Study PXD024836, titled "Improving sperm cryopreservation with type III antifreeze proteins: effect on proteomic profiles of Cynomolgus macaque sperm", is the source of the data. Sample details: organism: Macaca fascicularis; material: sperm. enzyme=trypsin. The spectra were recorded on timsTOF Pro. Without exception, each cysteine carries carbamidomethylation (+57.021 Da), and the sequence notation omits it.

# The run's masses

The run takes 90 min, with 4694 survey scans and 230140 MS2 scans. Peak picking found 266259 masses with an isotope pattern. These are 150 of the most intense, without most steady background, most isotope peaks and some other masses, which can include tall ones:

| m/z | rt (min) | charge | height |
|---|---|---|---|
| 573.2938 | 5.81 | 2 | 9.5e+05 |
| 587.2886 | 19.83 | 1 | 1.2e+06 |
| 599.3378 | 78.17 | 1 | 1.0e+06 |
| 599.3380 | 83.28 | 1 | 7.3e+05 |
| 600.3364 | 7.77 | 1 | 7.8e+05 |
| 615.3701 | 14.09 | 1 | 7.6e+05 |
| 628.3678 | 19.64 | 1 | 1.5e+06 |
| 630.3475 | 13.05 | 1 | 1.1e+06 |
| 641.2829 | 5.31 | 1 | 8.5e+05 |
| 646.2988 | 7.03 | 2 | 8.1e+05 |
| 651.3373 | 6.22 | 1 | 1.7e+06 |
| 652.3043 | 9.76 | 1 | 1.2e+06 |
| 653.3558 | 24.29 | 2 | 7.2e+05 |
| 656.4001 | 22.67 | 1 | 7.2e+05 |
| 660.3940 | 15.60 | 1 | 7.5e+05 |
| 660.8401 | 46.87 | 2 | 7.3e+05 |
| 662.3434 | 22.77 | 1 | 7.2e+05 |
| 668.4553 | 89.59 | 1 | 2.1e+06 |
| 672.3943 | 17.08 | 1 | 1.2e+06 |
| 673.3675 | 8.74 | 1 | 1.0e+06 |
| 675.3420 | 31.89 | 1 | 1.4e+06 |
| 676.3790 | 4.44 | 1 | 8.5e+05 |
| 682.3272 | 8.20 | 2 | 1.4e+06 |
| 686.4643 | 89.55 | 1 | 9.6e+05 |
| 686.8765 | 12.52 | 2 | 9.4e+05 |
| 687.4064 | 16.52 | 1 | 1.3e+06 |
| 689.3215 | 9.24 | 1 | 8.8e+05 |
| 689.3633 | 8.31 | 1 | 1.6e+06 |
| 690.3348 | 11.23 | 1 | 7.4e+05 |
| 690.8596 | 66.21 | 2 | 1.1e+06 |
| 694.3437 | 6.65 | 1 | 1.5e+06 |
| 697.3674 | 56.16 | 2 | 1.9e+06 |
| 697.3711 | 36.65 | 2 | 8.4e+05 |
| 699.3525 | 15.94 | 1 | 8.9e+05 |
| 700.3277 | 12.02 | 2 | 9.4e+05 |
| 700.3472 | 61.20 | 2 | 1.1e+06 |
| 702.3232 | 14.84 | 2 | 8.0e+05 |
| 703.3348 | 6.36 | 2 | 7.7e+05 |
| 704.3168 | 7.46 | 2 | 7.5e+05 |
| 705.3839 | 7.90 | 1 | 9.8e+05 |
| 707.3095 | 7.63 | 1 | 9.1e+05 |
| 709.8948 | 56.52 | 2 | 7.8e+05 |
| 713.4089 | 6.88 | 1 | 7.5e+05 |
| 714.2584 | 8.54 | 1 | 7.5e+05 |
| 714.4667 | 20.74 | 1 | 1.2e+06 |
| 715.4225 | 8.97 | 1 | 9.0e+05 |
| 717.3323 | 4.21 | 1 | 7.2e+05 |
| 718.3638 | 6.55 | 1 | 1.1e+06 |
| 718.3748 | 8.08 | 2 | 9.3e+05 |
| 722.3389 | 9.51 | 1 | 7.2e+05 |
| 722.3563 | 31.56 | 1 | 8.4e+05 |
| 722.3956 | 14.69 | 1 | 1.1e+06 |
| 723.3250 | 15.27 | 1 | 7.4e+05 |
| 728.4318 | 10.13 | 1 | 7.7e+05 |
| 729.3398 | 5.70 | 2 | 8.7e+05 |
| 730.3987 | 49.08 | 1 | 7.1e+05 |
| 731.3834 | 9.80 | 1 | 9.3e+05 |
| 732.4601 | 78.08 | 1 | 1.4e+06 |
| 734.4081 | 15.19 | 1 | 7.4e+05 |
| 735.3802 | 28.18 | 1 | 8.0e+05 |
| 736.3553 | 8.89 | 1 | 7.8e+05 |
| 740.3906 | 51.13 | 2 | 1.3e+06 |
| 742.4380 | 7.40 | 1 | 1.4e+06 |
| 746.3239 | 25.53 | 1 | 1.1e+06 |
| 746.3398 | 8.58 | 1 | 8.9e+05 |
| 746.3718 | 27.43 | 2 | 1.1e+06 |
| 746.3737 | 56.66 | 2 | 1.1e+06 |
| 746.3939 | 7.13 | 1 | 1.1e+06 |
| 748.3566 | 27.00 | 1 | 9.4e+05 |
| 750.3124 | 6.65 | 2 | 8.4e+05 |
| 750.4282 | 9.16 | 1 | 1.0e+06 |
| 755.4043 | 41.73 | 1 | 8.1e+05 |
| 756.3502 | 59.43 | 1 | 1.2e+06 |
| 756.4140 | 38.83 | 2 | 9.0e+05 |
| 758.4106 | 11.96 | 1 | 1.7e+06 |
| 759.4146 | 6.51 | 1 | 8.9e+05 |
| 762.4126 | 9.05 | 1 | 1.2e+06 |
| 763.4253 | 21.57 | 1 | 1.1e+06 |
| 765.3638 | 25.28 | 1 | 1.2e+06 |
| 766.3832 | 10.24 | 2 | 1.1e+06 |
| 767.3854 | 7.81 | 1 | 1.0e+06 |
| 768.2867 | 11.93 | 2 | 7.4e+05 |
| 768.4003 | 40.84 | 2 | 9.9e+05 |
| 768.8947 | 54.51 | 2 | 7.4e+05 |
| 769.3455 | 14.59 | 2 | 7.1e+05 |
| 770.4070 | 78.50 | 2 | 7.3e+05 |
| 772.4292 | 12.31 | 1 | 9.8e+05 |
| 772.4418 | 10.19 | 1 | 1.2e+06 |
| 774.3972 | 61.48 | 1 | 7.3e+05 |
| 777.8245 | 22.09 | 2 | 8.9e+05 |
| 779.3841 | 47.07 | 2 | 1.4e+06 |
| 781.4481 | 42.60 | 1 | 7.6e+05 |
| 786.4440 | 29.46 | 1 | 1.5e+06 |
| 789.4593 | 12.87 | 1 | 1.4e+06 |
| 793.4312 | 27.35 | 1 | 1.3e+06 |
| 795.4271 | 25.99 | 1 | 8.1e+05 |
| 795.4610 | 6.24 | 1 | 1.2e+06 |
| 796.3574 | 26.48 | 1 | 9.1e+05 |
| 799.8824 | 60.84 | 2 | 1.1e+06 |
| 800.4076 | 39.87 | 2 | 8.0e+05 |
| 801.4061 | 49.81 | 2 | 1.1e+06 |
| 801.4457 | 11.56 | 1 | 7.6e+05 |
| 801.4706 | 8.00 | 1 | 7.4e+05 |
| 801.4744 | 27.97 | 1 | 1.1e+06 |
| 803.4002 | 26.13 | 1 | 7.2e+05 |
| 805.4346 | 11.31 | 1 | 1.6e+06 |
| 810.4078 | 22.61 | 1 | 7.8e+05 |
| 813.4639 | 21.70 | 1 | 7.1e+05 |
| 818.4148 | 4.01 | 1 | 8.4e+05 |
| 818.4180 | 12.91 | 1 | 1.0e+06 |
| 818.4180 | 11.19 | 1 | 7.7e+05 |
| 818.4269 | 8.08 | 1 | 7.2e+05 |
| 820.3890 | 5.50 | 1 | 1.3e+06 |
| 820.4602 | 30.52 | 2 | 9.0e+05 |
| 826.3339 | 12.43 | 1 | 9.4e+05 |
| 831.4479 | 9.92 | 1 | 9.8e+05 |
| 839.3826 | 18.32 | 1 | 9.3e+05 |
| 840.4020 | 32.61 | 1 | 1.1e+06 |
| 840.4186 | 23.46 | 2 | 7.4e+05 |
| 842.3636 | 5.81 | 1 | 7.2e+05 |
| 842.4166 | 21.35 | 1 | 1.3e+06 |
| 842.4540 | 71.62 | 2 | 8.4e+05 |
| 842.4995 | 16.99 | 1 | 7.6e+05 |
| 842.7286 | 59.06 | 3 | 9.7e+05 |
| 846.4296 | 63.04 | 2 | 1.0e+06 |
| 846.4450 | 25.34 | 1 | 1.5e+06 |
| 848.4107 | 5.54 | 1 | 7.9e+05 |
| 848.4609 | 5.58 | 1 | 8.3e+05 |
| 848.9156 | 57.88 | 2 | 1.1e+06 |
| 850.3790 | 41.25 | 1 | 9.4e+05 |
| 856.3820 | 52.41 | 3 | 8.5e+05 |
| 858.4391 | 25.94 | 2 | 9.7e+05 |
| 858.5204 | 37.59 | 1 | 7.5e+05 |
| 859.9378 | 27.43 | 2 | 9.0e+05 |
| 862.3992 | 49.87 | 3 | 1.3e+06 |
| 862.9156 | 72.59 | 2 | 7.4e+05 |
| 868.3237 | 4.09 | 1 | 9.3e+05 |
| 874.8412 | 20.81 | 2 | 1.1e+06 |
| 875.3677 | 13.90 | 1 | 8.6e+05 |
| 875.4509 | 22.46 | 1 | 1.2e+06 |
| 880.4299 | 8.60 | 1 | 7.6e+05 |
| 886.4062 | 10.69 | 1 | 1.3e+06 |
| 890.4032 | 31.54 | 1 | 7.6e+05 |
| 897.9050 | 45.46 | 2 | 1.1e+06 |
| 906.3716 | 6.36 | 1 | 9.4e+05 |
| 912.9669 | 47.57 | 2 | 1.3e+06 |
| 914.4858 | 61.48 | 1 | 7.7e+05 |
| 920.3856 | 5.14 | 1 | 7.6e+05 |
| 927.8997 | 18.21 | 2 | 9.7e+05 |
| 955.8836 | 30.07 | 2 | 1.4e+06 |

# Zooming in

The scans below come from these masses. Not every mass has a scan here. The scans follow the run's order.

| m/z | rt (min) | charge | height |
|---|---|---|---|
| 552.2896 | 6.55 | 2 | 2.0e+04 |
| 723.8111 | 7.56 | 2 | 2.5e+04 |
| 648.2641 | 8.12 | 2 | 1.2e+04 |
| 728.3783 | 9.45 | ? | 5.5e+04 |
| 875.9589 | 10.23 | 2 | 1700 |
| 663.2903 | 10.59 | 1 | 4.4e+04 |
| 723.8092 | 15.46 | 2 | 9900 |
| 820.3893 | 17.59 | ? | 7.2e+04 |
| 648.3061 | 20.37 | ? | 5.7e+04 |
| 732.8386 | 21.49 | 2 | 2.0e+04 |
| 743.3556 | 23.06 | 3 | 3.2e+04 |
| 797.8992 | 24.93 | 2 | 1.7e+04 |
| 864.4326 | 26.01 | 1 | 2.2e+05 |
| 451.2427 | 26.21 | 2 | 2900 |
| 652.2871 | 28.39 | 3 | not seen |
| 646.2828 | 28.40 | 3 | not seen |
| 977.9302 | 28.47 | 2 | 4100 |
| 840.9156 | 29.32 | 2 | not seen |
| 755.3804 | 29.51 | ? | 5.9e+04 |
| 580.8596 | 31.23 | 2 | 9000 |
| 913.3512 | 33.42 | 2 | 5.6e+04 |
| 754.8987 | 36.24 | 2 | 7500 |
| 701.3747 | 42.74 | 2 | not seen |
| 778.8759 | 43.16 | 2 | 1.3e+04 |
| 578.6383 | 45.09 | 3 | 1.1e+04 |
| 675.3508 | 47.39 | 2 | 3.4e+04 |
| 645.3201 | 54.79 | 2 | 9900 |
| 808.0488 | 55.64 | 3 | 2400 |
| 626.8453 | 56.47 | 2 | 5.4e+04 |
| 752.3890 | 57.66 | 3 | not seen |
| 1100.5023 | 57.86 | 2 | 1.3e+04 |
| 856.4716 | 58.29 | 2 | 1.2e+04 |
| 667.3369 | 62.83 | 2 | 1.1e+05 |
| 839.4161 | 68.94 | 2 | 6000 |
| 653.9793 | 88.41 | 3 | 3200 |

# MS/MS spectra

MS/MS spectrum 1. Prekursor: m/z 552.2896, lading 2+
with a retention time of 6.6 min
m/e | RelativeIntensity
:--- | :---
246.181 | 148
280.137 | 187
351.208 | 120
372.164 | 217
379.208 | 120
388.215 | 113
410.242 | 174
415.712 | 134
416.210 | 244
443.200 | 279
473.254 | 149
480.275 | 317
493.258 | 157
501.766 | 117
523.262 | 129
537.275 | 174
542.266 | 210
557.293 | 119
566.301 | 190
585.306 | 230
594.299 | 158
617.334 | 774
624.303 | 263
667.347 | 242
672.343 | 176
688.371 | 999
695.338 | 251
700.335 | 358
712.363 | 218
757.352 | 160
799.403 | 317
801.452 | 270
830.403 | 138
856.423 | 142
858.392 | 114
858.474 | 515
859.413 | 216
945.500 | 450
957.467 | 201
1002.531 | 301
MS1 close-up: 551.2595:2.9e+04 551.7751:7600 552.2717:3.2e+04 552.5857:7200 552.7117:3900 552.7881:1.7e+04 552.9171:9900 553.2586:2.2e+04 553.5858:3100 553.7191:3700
Matched peaks: y6 at 688.37, y5 at 617.33, y8 at 858.47, y9 at 945.50, y4 at 480.28, y10 at 1002.53, internal AHAY at 443.20, y7 at 801.45, b7 at 624.30, b8 at 695.34, b5 at 416.21, a8 at 667.35, internal HAY at 372.16, b10 at 957.47, internal AHA at 280.14, y10-17^2 at 493.26, y9^2 at 473.25, y2 at 246.18, a9 at 830.40, y10^2 at 501.77, b9 at 858.39, a5 at 388.22
Candidate: TGSGLAHAYVK, 99%

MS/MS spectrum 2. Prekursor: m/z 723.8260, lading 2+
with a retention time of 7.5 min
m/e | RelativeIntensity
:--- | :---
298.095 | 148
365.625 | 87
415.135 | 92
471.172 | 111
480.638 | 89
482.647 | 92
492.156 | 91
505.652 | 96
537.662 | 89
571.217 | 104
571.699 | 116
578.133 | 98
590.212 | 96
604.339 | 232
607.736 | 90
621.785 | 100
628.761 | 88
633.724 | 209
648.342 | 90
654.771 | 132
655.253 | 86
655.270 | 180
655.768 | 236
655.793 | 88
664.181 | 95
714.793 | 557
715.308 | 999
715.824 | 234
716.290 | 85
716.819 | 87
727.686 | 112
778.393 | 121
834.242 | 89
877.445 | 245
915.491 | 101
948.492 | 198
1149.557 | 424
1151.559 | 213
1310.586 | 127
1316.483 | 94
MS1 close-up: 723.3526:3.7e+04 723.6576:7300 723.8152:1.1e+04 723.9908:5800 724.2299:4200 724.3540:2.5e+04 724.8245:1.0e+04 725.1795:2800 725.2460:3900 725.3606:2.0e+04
Matched peaks: precursor-17^2 at 715.31, y10 at 1149.56, y7 at 877.45, y5 at 604.34, y8 at 948.49, b2 at 298.10, b10-18^2 at 571.22, b6^2 at 365.63
Candidate: HCNSACLTNTIR, 85% or another sequence or form, 15%

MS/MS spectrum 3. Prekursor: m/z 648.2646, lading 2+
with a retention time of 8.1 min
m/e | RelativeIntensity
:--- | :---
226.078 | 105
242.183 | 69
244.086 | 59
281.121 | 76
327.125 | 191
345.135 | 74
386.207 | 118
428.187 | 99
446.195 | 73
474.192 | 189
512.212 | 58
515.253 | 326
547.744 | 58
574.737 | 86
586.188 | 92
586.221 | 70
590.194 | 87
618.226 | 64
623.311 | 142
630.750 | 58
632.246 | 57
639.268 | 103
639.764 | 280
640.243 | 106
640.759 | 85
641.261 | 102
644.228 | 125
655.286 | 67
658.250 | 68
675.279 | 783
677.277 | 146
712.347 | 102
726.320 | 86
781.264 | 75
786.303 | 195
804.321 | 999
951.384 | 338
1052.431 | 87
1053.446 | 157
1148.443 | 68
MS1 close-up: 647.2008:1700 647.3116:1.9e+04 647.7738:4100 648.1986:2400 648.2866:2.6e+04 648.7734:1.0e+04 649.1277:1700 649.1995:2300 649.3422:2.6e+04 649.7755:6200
Matched peaks: y6 at 804.32, y5 at 675.28, y7 at 951.38, y4 at 515.25, y6-18 at 786.30, b3-18 at 327.13, b4-18 at 474.19, y3 at 386.21, b2-18 at 226.08, y8 at 1052.43, y9-18^2 at 574.74, b6 at 781.26, b3 at 345.14, y5-17 at 658.25, b2 at 244.09
Candidate: ENTFECENPR, 99%

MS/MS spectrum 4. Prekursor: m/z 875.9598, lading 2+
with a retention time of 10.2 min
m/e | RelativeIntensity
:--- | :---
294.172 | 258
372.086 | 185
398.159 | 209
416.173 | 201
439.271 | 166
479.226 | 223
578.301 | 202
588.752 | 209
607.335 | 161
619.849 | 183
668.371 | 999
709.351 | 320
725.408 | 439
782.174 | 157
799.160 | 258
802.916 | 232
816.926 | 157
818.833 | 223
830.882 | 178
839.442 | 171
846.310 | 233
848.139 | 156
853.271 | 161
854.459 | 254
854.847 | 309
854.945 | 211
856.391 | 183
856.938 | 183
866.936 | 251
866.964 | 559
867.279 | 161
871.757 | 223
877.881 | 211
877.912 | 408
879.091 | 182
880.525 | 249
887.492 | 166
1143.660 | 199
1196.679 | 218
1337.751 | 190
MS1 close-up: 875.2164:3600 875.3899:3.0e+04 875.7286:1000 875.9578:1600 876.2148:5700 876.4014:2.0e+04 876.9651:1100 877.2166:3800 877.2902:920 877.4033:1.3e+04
Matched peaks: precursor-18^2 at 866.96, y12^2 at 725.41, b7 at 709.35, b4 at 416.17, y10^2 at 619.85
Candidate: EATNPPVIQEEKPKK[Carbamyl], 30% or another sequence or form, 70%

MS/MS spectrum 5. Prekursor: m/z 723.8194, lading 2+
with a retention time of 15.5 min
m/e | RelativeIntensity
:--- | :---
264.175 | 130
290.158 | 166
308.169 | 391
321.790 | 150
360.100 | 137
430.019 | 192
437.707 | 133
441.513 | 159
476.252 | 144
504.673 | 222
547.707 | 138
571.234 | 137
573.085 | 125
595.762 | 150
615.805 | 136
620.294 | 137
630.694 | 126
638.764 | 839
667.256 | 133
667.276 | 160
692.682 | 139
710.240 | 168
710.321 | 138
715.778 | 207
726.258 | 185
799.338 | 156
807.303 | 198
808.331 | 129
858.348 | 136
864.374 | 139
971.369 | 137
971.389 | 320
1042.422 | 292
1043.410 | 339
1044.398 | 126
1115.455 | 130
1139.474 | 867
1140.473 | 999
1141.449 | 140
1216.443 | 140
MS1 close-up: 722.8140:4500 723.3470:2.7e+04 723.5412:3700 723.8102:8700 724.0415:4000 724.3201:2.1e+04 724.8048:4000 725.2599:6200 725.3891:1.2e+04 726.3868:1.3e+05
Matched peaks: y9+i at 1140.47, y9 at 1139.47, y10^2 at 638.76, b3 at 308.17, b9 at 1043.41, y7 at 971.39, y8 at 1042.42, b3-18 at 290.16, y11^2 at 667.28, b7 at 799.34, b5 at 476.25, y6 at 808.33
Candidate: LGHPAYCEDAWK, 99%

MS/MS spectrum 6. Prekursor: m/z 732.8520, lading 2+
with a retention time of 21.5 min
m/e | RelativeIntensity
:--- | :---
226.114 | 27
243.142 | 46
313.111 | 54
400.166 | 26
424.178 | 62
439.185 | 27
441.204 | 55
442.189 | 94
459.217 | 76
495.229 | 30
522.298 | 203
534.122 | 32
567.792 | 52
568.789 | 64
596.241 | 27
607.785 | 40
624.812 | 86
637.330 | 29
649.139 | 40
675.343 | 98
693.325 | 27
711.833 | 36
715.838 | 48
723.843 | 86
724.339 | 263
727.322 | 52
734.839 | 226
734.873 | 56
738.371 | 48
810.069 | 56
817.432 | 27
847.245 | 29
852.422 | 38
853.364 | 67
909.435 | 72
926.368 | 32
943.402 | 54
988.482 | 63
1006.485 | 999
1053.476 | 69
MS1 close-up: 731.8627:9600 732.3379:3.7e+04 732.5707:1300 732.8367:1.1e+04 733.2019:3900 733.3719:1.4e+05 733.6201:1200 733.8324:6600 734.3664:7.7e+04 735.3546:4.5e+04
Matched peaks: y9 at 1006.49, precursor-17^2 at 724.34, y4 at 522.30, y12^2 at 675.34, b4-17 at 442.19, y11^2 at 624.81, precursor-18^2 at 723.84, b4 at 459.22, y8 at 909.44, y9-18 at 988.48, b4-18 at 441.20, b3-18 at 313.11, b9 at 943.40, y10^2 at 567.79, b7 at 727.32, y6 at 738.37, internal NK at 243.14, y7 at 852.42, b9-17 at 926.37, y9-17^2 at 495.23, y5 at 637.33
Candidate: DTNKPGNTDFSIR, 99%

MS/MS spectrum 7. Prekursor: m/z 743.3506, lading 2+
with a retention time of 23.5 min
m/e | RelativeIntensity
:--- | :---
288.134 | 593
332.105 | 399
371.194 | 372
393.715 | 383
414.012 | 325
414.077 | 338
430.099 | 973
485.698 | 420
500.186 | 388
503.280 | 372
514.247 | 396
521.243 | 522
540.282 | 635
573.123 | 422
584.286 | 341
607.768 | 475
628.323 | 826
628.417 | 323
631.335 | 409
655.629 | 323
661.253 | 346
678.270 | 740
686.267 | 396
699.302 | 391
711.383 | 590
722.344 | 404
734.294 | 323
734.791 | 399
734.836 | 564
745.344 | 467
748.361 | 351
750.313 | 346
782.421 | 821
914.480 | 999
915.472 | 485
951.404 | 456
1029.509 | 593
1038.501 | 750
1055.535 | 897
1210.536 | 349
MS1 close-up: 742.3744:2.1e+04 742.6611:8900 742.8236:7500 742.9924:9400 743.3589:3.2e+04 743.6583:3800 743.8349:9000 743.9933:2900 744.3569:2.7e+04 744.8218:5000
Matched peaks: y8 at 1055.54, y10^2 at 628.32, y6 at 782.42, y8-17 at 1038.50, y4 at 540.28, y5 at 711.38, precursor-17^2 at 734.84, b9-18^2 at 521.24, b3 at 332.11, b6-18 at 686.27
Candidate: DDTVCLAK[Carbamyl]LHDR, 90%

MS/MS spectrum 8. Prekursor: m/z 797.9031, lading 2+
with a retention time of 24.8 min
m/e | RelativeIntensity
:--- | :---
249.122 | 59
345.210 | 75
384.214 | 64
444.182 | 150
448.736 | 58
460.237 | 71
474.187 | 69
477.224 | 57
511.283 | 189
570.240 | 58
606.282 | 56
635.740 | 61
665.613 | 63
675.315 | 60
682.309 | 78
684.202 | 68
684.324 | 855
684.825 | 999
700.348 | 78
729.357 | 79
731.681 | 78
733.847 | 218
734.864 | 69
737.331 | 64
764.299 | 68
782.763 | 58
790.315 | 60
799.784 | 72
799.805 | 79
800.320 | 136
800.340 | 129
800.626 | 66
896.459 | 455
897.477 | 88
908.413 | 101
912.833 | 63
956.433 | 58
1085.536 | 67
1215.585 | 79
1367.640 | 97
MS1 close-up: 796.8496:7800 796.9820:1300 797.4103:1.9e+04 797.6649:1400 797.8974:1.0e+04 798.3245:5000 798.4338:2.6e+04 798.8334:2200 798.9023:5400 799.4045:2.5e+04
Matched peaks: y13^2+i at 684.83, y13^2 at 684.32, y8 at 896.46, b5 at 511.28, y13 at 1367.64, y3 at 345.21, y4 at 460.24, y13-18^2 at 675.32, y8^2 at 448.74
Candidate: KVPGEGMPLPEDPTK, 90%

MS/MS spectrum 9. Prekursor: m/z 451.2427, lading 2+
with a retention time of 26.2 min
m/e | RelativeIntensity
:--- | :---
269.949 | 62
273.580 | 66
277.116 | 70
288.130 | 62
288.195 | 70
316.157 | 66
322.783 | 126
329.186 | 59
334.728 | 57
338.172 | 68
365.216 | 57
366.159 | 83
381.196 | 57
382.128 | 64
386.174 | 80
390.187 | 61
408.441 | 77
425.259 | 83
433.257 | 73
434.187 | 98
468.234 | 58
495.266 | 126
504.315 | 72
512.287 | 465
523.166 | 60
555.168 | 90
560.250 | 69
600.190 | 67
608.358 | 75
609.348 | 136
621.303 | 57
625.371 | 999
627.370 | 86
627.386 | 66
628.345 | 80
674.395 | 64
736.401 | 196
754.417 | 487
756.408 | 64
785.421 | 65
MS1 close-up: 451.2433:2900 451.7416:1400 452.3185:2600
Matched peaks: y5 at 625.37, y6 at 754.42, y4 at 512.29, y6-18 at 736.40, y4-17 at 495.27, y3 at 425.26, b2 at 277.12
Candidate: FEISHLR, 98%

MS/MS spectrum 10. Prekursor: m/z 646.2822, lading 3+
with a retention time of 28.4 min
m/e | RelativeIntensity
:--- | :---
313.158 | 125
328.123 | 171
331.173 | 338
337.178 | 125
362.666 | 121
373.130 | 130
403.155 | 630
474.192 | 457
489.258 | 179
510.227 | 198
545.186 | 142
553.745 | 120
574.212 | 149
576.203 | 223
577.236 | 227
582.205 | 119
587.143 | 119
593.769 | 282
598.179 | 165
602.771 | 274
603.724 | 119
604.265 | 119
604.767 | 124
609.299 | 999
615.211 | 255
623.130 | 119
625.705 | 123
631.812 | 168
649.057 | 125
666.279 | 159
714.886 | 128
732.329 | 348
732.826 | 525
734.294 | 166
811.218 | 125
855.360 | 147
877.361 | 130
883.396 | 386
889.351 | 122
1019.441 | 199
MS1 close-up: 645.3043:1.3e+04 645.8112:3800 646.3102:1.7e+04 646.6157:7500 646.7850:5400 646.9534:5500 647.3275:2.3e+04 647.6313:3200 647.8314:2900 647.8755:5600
Matched peaks: y5 at 609.30, internal GT[Dehydrated]FD at 403.16, y13^2+i at 732.83, b5 at 474.19, y13^2 at 732.33, y3-18 at 331.17, y9 at 1019.44, y9^2 at 510.23, b7 at 734.29, y6^2 at 362.67, y10^2 at 553.75
Candidate: AGT[Dehydrated]FDPYPSHSADPYMAK, 25% or AGTFD[Dehydrated]PYPSHSADPYMAK, 15% or another sequence or form, 60%
Too few site-determining ions to place the modification firmly.

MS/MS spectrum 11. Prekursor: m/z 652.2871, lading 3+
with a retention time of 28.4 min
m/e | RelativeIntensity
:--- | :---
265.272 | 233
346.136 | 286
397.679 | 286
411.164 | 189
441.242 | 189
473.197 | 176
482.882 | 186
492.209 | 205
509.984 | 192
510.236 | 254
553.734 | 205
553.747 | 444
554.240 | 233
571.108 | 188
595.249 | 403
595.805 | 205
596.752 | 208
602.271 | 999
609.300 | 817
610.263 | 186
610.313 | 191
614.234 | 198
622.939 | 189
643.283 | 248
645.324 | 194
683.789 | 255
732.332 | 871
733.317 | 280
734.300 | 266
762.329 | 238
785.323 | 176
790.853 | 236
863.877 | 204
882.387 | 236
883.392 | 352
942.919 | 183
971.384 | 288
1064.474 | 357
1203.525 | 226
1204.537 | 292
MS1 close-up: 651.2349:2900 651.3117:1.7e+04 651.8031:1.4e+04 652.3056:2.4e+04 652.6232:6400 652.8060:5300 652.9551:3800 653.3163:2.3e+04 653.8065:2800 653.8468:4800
Matched peaks: y11^2 at 602.27, y13^2 at 732.33, y5 at 609.30, y10^2 at 553.75, y11+i at 1204.54, b7-18 at 734.30, y9^2 at 510.24, y8 at 882.39, y11 at 1203.53, b5 at 492.21, internal DPYP at 473.20
Candidate: AGTFDPYPSHSADPYMAK, 90%

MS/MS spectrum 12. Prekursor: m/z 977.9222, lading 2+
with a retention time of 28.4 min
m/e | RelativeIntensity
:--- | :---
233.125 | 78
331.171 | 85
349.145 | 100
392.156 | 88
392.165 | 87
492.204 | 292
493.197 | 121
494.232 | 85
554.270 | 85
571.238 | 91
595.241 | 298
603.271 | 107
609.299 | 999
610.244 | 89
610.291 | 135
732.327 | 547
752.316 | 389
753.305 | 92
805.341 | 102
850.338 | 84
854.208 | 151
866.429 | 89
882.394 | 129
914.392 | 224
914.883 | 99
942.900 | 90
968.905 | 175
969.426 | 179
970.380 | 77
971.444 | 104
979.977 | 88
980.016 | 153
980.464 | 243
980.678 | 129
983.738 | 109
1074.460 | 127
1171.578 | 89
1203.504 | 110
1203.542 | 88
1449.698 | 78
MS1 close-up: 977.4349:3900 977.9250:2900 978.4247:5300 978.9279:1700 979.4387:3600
Same neutral mass as scan 11, at another charge and at about the same time. Shared peaks include that scan's b5, y5, y8, y11 and y13^2.
Matched peaks: y5 at 609.30, y13^2 at 732.33, b7 at 752.32, internal PSHSAD at 595.24, b5 at 492.20, y8 at 882.39, y11 at 1203.54
Candidate: AGTFDPYPSHSADPYMAK, 60% or another sequence or form, 40%

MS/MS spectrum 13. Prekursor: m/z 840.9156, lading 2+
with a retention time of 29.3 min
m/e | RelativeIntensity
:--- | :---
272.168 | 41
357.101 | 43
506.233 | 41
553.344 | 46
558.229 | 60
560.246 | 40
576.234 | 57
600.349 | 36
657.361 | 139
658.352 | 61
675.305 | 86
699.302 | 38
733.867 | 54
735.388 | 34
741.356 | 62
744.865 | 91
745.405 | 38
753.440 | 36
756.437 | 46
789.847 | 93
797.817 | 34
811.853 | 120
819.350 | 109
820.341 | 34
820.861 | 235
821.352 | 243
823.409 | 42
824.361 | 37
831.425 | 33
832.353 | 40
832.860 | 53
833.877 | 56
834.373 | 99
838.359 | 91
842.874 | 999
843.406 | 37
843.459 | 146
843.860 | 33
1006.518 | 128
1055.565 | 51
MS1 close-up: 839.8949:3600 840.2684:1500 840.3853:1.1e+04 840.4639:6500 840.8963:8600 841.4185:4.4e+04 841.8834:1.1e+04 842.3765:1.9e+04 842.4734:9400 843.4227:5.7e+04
Matched peaks: y9 at 843.46, y7 at 657.36, y10 at 1006.52, b8 at 838.36, b7 at 675.31, b6-18 at 558.23, b6 at 576.23, y8 at 756.44, y2 at 272.17
Candidate: VTCGGTVYSVGGSIAPR, 90%

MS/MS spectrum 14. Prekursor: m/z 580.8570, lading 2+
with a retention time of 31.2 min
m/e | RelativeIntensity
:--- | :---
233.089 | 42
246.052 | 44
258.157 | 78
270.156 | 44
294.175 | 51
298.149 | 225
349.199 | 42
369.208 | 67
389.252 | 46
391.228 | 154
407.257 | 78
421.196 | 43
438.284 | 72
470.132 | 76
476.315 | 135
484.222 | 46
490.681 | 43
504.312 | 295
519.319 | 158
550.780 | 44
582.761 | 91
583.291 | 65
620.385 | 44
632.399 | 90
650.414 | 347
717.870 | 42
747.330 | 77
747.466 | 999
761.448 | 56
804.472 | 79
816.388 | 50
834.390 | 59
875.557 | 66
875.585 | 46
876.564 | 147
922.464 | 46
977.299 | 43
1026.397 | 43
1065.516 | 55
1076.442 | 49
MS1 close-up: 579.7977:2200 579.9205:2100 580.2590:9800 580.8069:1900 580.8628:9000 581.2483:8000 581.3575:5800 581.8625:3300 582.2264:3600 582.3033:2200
Matched peaks: y7 at 747.47, y6 at 650.41, internal PPPVI at 504.31, internal PPPV at 391.23, b7 at 804.47, a2 at 258.16, internal PPVI at 407.26, y8^2 at 438.28, y8 at 875.56, internal PPV at 294.18
Candidate: VWKPPPVIPK, 80% or another sequence or form, 20%

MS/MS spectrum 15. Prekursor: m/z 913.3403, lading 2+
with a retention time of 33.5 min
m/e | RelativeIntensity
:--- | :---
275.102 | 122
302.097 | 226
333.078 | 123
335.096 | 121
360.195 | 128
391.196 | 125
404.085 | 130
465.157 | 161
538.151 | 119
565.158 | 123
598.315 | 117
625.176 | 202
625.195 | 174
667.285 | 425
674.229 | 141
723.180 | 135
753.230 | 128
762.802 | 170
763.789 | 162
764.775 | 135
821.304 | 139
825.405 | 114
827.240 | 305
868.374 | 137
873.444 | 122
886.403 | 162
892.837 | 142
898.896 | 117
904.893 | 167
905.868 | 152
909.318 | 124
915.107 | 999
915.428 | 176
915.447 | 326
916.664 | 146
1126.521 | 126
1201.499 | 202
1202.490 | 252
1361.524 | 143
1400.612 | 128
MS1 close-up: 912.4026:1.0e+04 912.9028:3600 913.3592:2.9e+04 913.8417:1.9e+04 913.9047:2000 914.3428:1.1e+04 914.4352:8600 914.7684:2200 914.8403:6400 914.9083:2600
Matched peaks: y5 at 667.29, b7 at 827.24, b3 at 302.10, y11 at 1201.50, b5 at 625.20, y13^2 at 762.80, b4 at 465.16, y12 at 1361.52, y7-17 at 868.37, y3 at 360.20
Candidate: DGEYCDSGGAFCFQGR, 90%

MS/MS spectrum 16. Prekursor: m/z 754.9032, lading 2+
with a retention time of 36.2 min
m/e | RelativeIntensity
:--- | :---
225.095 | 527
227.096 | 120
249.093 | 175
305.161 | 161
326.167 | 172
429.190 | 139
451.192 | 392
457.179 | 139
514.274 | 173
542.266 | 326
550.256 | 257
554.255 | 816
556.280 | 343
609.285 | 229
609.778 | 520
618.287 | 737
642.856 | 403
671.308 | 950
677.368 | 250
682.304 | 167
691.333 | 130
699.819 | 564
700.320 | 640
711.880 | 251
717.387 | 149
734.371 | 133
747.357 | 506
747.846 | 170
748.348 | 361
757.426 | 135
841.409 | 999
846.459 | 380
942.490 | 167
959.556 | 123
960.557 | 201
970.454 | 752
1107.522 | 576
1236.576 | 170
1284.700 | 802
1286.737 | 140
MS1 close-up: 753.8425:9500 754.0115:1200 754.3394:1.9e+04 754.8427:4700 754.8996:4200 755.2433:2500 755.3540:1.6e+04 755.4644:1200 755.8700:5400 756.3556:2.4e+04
Matched peaks: y12 at 1284.70, b2 at 225.10, y12^2 at 642.86, b4 at 451.19, y8 at 846.46, b5 at 550.26, internal PEV at 326.17, b7 at 734.37
Candidate: SHPEVIAVFGEPVK, 90%

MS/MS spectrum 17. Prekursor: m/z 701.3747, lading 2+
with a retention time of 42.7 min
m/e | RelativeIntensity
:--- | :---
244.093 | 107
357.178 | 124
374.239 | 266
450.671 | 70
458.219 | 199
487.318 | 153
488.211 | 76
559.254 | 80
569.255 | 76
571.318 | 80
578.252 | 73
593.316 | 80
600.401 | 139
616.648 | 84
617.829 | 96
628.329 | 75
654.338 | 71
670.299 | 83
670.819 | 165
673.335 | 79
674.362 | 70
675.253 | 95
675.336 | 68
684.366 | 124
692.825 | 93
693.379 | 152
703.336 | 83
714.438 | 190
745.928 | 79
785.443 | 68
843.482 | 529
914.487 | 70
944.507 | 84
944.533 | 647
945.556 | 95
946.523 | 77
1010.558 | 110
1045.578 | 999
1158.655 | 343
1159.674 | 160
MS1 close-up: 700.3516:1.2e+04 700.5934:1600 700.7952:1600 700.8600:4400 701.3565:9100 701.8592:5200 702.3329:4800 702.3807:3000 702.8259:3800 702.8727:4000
Matched peaks: y10 at 1045.58, y9 at 944.53, y8 at 843.48, y11 at 1158.66, y4 at 374.24, b4 at 458.22, y7 at 714.44, y5 at 487.32, y6 at 600.40, b3 at 357.18, b2 at 244.09, b6-18 at 670.30, y11-17^2 at 571.32
Candidate: DQLTTENIILGGK, 99%

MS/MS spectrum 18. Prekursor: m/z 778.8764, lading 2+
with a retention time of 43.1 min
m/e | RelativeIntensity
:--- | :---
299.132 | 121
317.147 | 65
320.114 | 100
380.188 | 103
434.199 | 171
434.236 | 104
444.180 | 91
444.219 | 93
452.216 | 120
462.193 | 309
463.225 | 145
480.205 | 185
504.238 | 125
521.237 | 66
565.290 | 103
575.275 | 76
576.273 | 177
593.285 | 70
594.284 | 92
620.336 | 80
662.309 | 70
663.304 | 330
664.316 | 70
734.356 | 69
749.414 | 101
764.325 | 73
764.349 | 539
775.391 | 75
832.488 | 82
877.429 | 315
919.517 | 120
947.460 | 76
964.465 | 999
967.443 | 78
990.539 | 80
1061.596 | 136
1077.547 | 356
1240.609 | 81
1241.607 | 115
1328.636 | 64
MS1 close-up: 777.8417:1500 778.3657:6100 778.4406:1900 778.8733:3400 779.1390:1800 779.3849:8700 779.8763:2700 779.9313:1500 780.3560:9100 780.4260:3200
Matched peaks: y8 at 964.47, y6 at 764.35, y9 at 1077.55, y5 at 663.30, y7 at 877.43, b5-18 at 462.19, b5 at 480.21, y4 at 576.27, b4-18 at 299.13, y10+i at 1241.61, a6 at 565.29, y3-17 at 444.22, y10 at 1240.61, b6-18 at 575.28, b8-18 at 775.39, b6 at 593.29, b7-18 at 662.31, y13-18^2 at 734.36
Candidate: AASSYLSLTSDQWK, 99%

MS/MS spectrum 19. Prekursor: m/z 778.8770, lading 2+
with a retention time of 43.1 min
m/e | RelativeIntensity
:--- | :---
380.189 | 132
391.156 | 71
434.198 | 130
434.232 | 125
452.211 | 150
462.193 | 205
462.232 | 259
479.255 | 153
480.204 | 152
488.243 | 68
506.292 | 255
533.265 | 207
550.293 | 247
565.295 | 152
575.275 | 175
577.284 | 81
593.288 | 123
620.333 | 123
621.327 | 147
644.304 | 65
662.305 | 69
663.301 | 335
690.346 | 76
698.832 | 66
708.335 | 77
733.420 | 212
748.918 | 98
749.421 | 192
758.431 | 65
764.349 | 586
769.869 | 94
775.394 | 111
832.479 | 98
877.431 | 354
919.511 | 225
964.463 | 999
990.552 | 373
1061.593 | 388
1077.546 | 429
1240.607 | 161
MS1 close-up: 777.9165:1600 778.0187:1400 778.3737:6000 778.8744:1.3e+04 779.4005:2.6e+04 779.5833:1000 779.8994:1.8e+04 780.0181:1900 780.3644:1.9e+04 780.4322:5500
The same precursor as scan 18 and at about the same time. Shared peaks include that scan's b5, b6, y5, y6, y7, y8, y9 and y10.
Matched peaks: y8 at 964.46, y6 at 764.35, y9 at 1077.55, y7 at 877.43, y5 at 663.30, b5-18 at 462.19, b6-18 at 575.28, y10 at 1240.61, b5 at 480.20, a6 at 565.30, a5 at 452.21, b6 at 593.29, b8-18 at 775.39, precursor-18^2 at 769.87, b7-18 at 662.31, y12-18^2 at 698.83
Candidate: AASSYLSLTSDQWK, 90%

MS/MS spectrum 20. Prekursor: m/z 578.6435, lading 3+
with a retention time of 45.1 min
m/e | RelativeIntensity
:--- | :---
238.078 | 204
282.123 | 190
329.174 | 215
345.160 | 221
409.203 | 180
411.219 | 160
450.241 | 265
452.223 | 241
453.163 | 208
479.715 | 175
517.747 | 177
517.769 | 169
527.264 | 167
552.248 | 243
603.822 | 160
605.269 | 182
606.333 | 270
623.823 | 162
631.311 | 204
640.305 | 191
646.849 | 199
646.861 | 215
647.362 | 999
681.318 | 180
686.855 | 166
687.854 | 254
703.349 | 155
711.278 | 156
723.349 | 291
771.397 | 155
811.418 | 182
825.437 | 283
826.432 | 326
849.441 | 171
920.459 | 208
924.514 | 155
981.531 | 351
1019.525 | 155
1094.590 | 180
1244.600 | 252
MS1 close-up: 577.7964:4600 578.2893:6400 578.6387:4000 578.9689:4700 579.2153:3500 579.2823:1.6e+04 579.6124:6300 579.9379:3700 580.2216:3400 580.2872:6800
Matched peaks: y9 at 981.53, y7 at 825.44, y12^2 at 646.86, b6 at 640.31, b13^2 at 681.32, b12^2 at 623.82, y8 at 924.51
Candidate: PMVNPTLGVHEADLLK, 85% or another sequence or form, 15%

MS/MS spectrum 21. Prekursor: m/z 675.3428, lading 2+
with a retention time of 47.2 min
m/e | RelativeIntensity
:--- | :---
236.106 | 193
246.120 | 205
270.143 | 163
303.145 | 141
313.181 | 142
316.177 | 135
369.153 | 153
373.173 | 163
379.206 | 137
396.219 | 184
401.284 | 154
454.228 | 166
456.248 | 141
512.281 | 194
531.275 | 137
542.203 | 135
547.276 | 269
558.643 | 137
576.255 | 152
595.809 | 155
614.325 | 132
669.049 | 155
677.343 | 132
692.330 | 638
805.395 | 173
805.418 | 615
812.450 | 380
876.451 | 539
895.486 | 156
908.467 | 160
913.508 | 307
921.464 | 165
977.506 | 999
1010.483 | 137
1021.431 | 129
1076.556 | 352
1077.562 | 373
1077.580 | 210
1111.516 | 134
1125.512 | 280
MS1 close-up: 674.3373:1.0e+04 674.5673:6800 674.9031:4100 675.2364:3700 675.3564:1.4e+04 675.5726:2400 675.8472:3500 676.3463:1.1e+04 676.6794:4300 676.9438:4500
Matched peaks: y8 at 977.51, y5 at 692.33, y6 at 805.42, y7 at 876.45, y7-64 at 812.45, y9+i at 1077.56, y9 at 1076.56, a2 at 246.12
Candidate: SWVTALQLM[Oxidation]ER, 99%

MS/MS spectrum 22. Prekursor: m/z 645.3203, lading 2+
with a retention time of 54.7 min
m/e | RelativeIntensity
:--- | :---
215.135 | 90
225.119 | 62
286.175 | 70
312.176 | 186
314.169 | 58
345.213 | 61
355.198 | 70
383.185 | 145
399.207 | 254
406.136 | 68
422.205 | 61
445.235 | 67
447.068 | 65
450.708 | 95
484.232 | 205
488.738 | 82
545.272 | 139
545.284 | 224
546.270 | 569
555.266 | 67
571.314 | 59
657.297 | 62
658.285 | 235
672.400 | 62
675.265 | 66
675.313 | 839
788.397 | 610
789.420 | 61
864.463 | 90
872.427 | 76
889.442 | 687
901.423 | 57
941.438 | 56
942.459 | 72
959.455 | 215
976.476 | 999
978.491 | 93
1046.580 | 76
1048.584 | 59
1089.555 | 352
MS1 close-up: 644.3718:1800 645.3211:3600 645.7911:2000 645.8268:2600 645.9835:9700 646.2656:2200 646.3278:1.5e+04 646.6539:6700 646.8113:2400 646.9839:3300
Matched peaks: y8 at 976.48, y5 at 675.31, y7 at 889.44, y6 at 788.40, y4 at 546.27, y9 at 1089.56, y3 at 399.21, y5-17 at 658.29, y9^2 at 545.28, y8-17 at 959.46, b5-18 at 484.23, y2 at 312.18, b4-18 at 383.19, internal TI at 215.14, y8^2 at 488.74, y7-17 at 872.43, a3 at 286.18, y7^2 at 445.24, y5-18 at 657.30, b3 at 314.17
Candidate: AELSTIEFSHR, 99%

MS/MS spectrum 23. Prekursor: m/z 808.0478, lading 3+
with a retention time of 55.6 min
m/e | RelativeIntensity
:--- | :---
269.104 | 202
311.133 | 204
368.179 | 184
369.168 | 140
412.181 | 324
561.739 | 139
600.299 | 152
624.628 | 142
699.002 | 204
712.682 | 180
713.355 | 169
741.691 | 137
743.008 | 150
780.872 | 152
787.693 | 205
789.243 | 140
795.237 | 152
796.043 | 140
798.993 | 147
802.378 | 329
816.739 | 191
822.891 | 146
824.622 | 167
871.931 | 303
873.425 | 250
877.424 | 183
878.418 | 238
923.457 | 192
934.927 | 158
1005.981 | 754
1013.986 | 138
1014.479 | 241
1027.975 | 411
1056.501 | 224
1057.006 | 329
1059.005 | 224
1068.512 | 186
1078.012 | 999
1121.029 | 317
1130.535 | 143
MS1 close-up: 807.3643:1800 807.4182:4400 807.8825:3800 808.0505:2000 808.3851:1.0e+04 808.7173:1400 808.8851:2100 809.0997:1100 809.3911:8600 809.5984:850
Matched peaks: y17^2 at 1005.98, b17^2 at 1027.98, precursor-17^3 at 802.38, y18^2+i at 1057.01, b3 at 412.18, b19^2 at 1121.03, b15^2 at 878.42, y18^2 at 1056.50, b2 at 311.13, b18-18^2 at 1068.51, y3 at 368.18, b16^2 at 934.93
Candidate: YFTPAEVAQHNRPEDLWVSY, 80% or another sequence or form, 20%

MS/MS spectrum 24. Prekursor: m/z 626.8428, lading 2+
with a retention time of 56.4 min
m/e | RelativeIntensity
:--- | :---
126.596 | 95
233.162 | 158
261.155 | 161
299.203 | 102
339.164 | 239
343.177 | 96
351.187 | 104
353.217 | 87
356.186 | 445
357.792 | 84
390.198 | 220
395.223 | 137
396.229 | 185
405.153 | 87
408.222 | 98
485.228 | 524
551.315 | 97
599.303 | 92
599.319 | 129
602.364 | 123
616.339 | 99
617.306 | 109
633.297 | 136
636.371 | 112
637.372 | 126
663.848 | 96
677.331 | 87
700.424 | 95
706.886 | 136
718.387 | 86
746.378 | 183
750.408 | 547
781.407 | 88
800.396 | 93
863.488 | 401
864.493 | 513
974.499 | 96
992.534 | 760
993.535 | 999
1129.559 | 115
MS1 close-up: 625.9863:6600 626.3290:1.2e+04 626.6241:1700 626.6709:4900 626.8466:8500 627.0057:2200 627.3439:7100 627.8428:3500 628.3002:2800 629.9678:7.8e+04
Matched peaks: y8 at 992.53, y6 at 750.41, internal EINQ at 485.23, internal INQ at 356.19, y7 at 863.49, b3 at 390.20, b2 at 261.16, a2 at 233.16, y3 at 395.22, b5-18 at 599.32, y5 at 636.37
Candidate: FIEINQIFTK, 99%

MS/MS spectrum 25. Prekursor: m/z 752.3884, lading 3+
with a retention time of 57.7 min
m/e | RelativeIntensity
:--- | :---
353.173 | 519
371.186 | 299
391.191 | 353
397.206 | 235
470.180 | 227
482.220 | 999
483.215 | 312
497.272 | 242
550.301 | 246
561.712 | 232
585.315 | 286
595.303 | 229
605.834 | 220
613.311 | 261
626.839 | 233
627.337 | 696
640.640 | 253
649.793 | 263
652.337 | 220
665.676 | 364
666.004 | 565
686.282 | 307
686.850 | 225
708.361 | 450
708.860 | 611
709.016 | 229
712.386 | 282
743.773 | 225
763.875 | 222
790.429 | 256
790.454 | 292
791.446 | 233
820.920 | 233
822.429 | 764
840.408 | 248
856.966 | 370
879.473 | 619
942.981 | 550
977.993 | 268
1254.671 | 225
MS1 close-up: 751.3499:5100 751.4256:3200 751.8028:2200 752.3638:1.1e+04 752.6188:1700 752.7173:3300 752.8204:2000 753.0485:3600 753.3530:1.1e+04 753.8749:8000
Matched peaks: b4-18 at 482.22, b7-18 at 822.43, y11^2+i at 708.86, y15^2 at 942.98, b3-18 at 353.17, y11^2 at 708.36, internal VQY at 391.19, b4-17 at 483.22, b3 at 371.19, y6 at 790.45, a5 at 585.32, b6 at 712.39, b5 at 613.31, y10^2 at 626.84, b5-18 at 595.30, y12-17^2 at 763.88
Candidate: ELQELVQYPVEHPDK[Carbamyl]FLK, 35% or another sequence or form, 65%

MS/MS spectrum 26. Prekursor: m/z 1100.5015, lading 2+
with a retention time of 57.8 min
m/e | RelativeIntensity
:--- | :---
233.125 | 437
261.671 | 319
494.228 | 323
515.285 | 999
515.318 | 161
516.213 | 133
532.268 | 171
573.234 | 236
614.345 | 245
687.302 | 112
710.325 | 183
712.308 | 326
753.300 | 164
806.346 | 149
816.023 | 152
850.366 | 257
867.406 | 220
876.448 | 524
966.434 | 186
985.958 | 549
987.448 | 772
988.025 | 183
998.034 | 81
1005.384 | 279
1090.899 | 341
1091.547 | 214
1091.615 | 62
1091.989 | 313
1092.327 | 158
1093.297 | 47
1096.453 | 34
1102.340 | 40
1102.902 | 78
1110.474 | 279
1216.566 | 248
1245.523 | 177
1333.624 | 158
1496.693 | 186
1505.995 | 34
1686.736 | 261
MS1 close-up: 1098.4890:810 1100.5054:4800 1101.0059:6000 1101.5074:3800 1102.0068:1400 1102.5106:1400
Matched peaks: y5 at 515.29, y17^2 at 985.96, y8 at 876.45, precursor-17^2 at 1091.99, b9 at 1110.47, b7-17 at 850.37, y6 at 614.35, y13 at 1496.69, internal PYDVYD at 753.30, y12 at 1333.62, b6-17 at 687.30
Candidate: TQPYDVYDQVDFDVPVGSR, 90%

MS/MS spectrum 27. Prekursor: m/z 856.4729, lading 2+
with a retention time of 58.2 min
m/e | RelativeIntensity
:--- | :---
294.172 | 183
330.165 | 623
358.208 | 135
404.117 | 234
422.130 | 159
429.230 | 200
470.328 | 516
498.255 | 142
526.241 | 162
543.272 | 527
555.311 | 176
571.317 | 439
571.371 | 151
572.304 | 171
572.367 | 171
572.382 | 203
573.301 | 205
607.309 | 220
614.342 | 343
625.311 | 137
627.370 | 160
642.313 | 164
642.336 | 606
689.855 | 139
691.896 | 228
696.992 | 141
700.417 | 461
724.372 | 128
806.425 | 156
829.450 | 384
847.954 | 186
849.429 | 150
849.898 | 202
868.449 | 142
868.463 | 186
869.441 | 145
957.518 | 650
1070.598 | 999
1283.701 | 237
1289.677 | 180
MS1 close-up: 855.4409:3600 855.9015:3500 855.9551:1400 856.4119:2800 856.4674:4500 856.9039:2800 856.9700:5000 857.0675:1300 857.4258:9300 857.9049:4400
Matched peaks: y9 at 1070.60, y8 at 957.52, b3 at 330.17, b6 at 642.34, b5 at 543.27, y4 at 470.33, y6 at 700.42, y7 at 829.45, a6 at 614.34, y11 at 1283.70, y12^2 at 691.90, b4 at 429.23, precursor-17^2 at 847.95, b5-17 at 526.24, y5 at 571.37, b6-17 at 625.31
Candidate: SLEVNVIQEETPLLK, 99%

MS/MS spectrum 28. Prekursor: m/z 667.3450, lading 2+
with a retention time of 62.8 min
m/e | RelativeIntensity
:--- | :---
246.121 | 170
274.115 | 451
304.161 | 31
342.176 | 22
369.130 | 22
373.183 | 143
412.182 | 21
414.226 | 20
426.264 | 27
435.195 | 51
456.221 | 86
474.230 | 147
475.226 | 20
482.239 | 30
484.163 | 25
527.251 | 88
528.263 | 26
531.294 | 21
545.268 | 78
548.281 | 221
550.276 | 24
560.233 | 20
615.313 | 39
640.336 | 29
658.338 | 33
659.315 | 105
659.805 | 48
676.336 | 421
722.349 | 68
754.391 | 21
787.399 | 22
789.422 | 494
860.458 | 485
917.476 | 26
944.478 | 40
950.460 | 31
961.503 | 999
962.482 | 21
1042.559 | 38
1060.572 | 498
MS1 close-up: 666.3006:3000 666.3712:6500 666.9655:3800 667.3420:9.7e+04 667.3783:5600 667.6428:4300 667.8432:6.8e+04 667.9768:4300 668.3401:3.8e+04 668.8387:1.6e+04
Relative to scan 21, the neutral mass is about 16.00 Da lighter. Shifted by that mass: that scan's y5 to 676.34, y6 to 789.42, y7 to 860.46, y8 to 961.50, y9 to 1060.57.
Matched peaks: y8 at 961.50, y9 at 1060.57, y6 at 789.42, y7 at 860.46, b2 at 274.12, y5 at 676.34, y4 at 548.28, a2 at 246.12, b4 at 474.23, b3 at 373.18, y5-17 at 659.32, b5-18 at 527.25, b4-18 at 456.22, b5 at 545.27, y3 at 435.20, y8-17 at 944.48, y10-17^2 at 615.31, y9-18 at 1042.56, precursor-18^2 at 658.34, y2 at 304.16, b6-18 at 640.34, internal ALQL at 426.26
Candidate: SWVTALQLMER, 99%

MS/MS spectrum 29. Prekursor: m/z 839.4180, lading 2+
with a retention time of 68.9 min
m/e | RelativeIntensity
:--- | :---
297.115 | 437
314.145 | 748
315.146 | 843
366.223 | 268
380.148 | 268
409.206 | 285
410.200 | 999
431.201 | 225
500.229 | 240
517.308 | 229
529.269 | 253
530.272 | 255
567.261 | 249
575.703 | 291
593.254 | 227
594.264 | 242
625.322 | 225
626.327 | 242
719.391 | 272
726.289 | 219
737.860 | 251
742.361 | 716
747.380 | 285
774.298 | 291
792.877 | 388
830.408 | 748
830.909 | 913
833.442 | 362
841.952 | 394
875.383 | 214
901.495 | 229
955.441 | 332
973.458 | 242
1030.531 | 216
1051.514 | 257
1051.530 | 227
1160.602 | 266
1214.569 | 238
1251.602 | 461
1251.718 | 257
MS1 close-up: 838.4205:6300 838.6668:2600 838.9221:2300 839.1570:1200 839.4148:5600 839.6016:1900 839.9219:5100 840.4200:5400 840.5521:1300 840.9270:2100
Matched peaks: b4-17 at 410.20, precursor-17^2 at 830.91, b3 at 314.15, precursor-18^2 at 830.41, y11 at 1251.60, b3-17 at 297.12, y7 at 833.44, y6 at 719.39, b12-18 at 1214.57, y4 at 517.31, y9 at 1051.53
Candidate: QGQIAEAFNMAALWK, 85% or another sequence or form, 15%

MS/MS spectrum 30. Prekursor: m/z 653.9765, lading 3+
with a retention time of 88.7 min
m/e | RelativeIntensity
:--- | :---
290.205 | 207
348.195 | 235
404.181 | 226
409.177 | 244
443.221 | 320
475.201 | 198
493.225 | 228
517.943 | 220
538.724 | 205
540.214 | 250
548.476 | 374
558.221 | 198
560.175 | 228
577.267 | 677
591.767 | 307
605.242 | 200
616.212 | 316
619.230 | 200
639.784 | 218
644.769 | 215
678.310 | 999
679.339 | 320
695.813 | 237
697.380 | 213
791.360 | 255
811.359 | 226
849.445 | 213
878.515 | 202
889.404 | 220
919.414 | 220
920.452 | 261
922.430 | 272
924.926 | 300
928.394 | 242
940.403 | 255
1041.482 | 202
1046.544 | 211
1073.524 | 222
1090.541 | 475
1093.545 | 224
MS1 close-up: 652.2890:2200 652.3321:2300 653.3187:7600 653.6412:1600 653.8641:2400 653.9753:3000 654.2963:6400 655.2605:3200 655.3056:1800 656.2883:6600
Matched peaks: -
Candidate: no reliable match

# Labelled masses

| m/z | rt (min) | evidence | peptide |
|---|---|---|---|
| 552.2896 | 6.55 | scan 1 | TGSGLAHAYVK |
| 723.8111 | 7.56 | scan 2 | HCNSACLTNTIR |
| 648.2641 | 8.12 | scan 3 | ENTFECENPR |
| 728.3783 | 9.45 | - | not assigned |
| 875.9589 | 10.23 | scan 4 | EATNPPVIQEEKPKK[Carbamyl] (only a guess) |
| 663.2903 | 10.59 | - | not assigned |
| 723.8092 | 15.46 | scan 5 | LGHPAYCEDAWK |
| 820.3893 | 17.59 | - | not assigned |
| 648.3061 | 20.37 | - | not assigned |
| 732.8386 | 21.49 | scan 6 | DTNKPGNTDFSIR |
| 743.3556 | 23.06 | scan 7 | DDTVCLAK[Carbamyl]LHDR |
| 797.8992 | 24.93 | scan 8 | KVPGEGMPLPEDPTK |
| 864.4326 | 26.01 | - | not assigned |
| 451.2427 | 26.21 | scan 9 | FEISHLR |
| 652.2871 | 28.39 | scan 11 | AGTFDPYPSHSADPYMAK |
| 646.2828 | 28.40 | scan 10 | AGT[Dehydrated]FDPYPSHSADPYMAK (only a guess) |
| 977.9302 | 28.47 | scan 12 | AGTFDPYPSHSADPYMAK (uncertain) |
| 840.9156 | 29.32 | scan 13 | VTCGGTVYSVGGSIAPR |
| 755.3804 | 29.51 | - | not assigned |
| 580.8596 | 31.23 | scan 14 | VWKPPPVIPK (uncertain) |
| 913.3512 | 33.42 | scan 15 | DGEYCDSGGAFCFQGR |
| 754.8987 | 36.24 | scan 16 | SHPEVIAVFGEPVK |
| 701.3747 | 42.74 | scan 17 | DQLTTENIILGGK |
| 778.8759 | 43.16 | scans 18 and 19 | AASSYLSLTSDQWK |
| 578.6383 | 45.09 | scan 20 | PMVNPTLGVHEADLLK |
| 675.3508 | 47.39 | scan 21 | SWVTALQLM[Oxidation]ER |
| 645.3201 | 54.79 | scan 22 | AELSTIEFSHR |
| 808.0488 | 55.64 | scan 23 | YFTPAEVAQHNRPEDLWVSY (uncertain) |
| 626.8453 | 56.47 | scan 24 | FIEINQIFTK |
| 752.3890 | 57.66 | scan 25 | ELQELVQYPVEHPDK[Carbamyl]FLK (only a guess) |
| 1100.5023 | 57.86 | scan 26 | TQPYDVYDQVDFDVPVGSR |
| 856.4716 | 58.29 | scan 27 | SLEVNVIQEETPLLK |
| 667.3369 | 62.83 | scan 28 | SWVTALQLMER |
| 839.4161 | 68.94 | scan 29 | QGQIAEAFNMAALWK |
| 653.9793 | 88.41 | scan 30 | not assigned |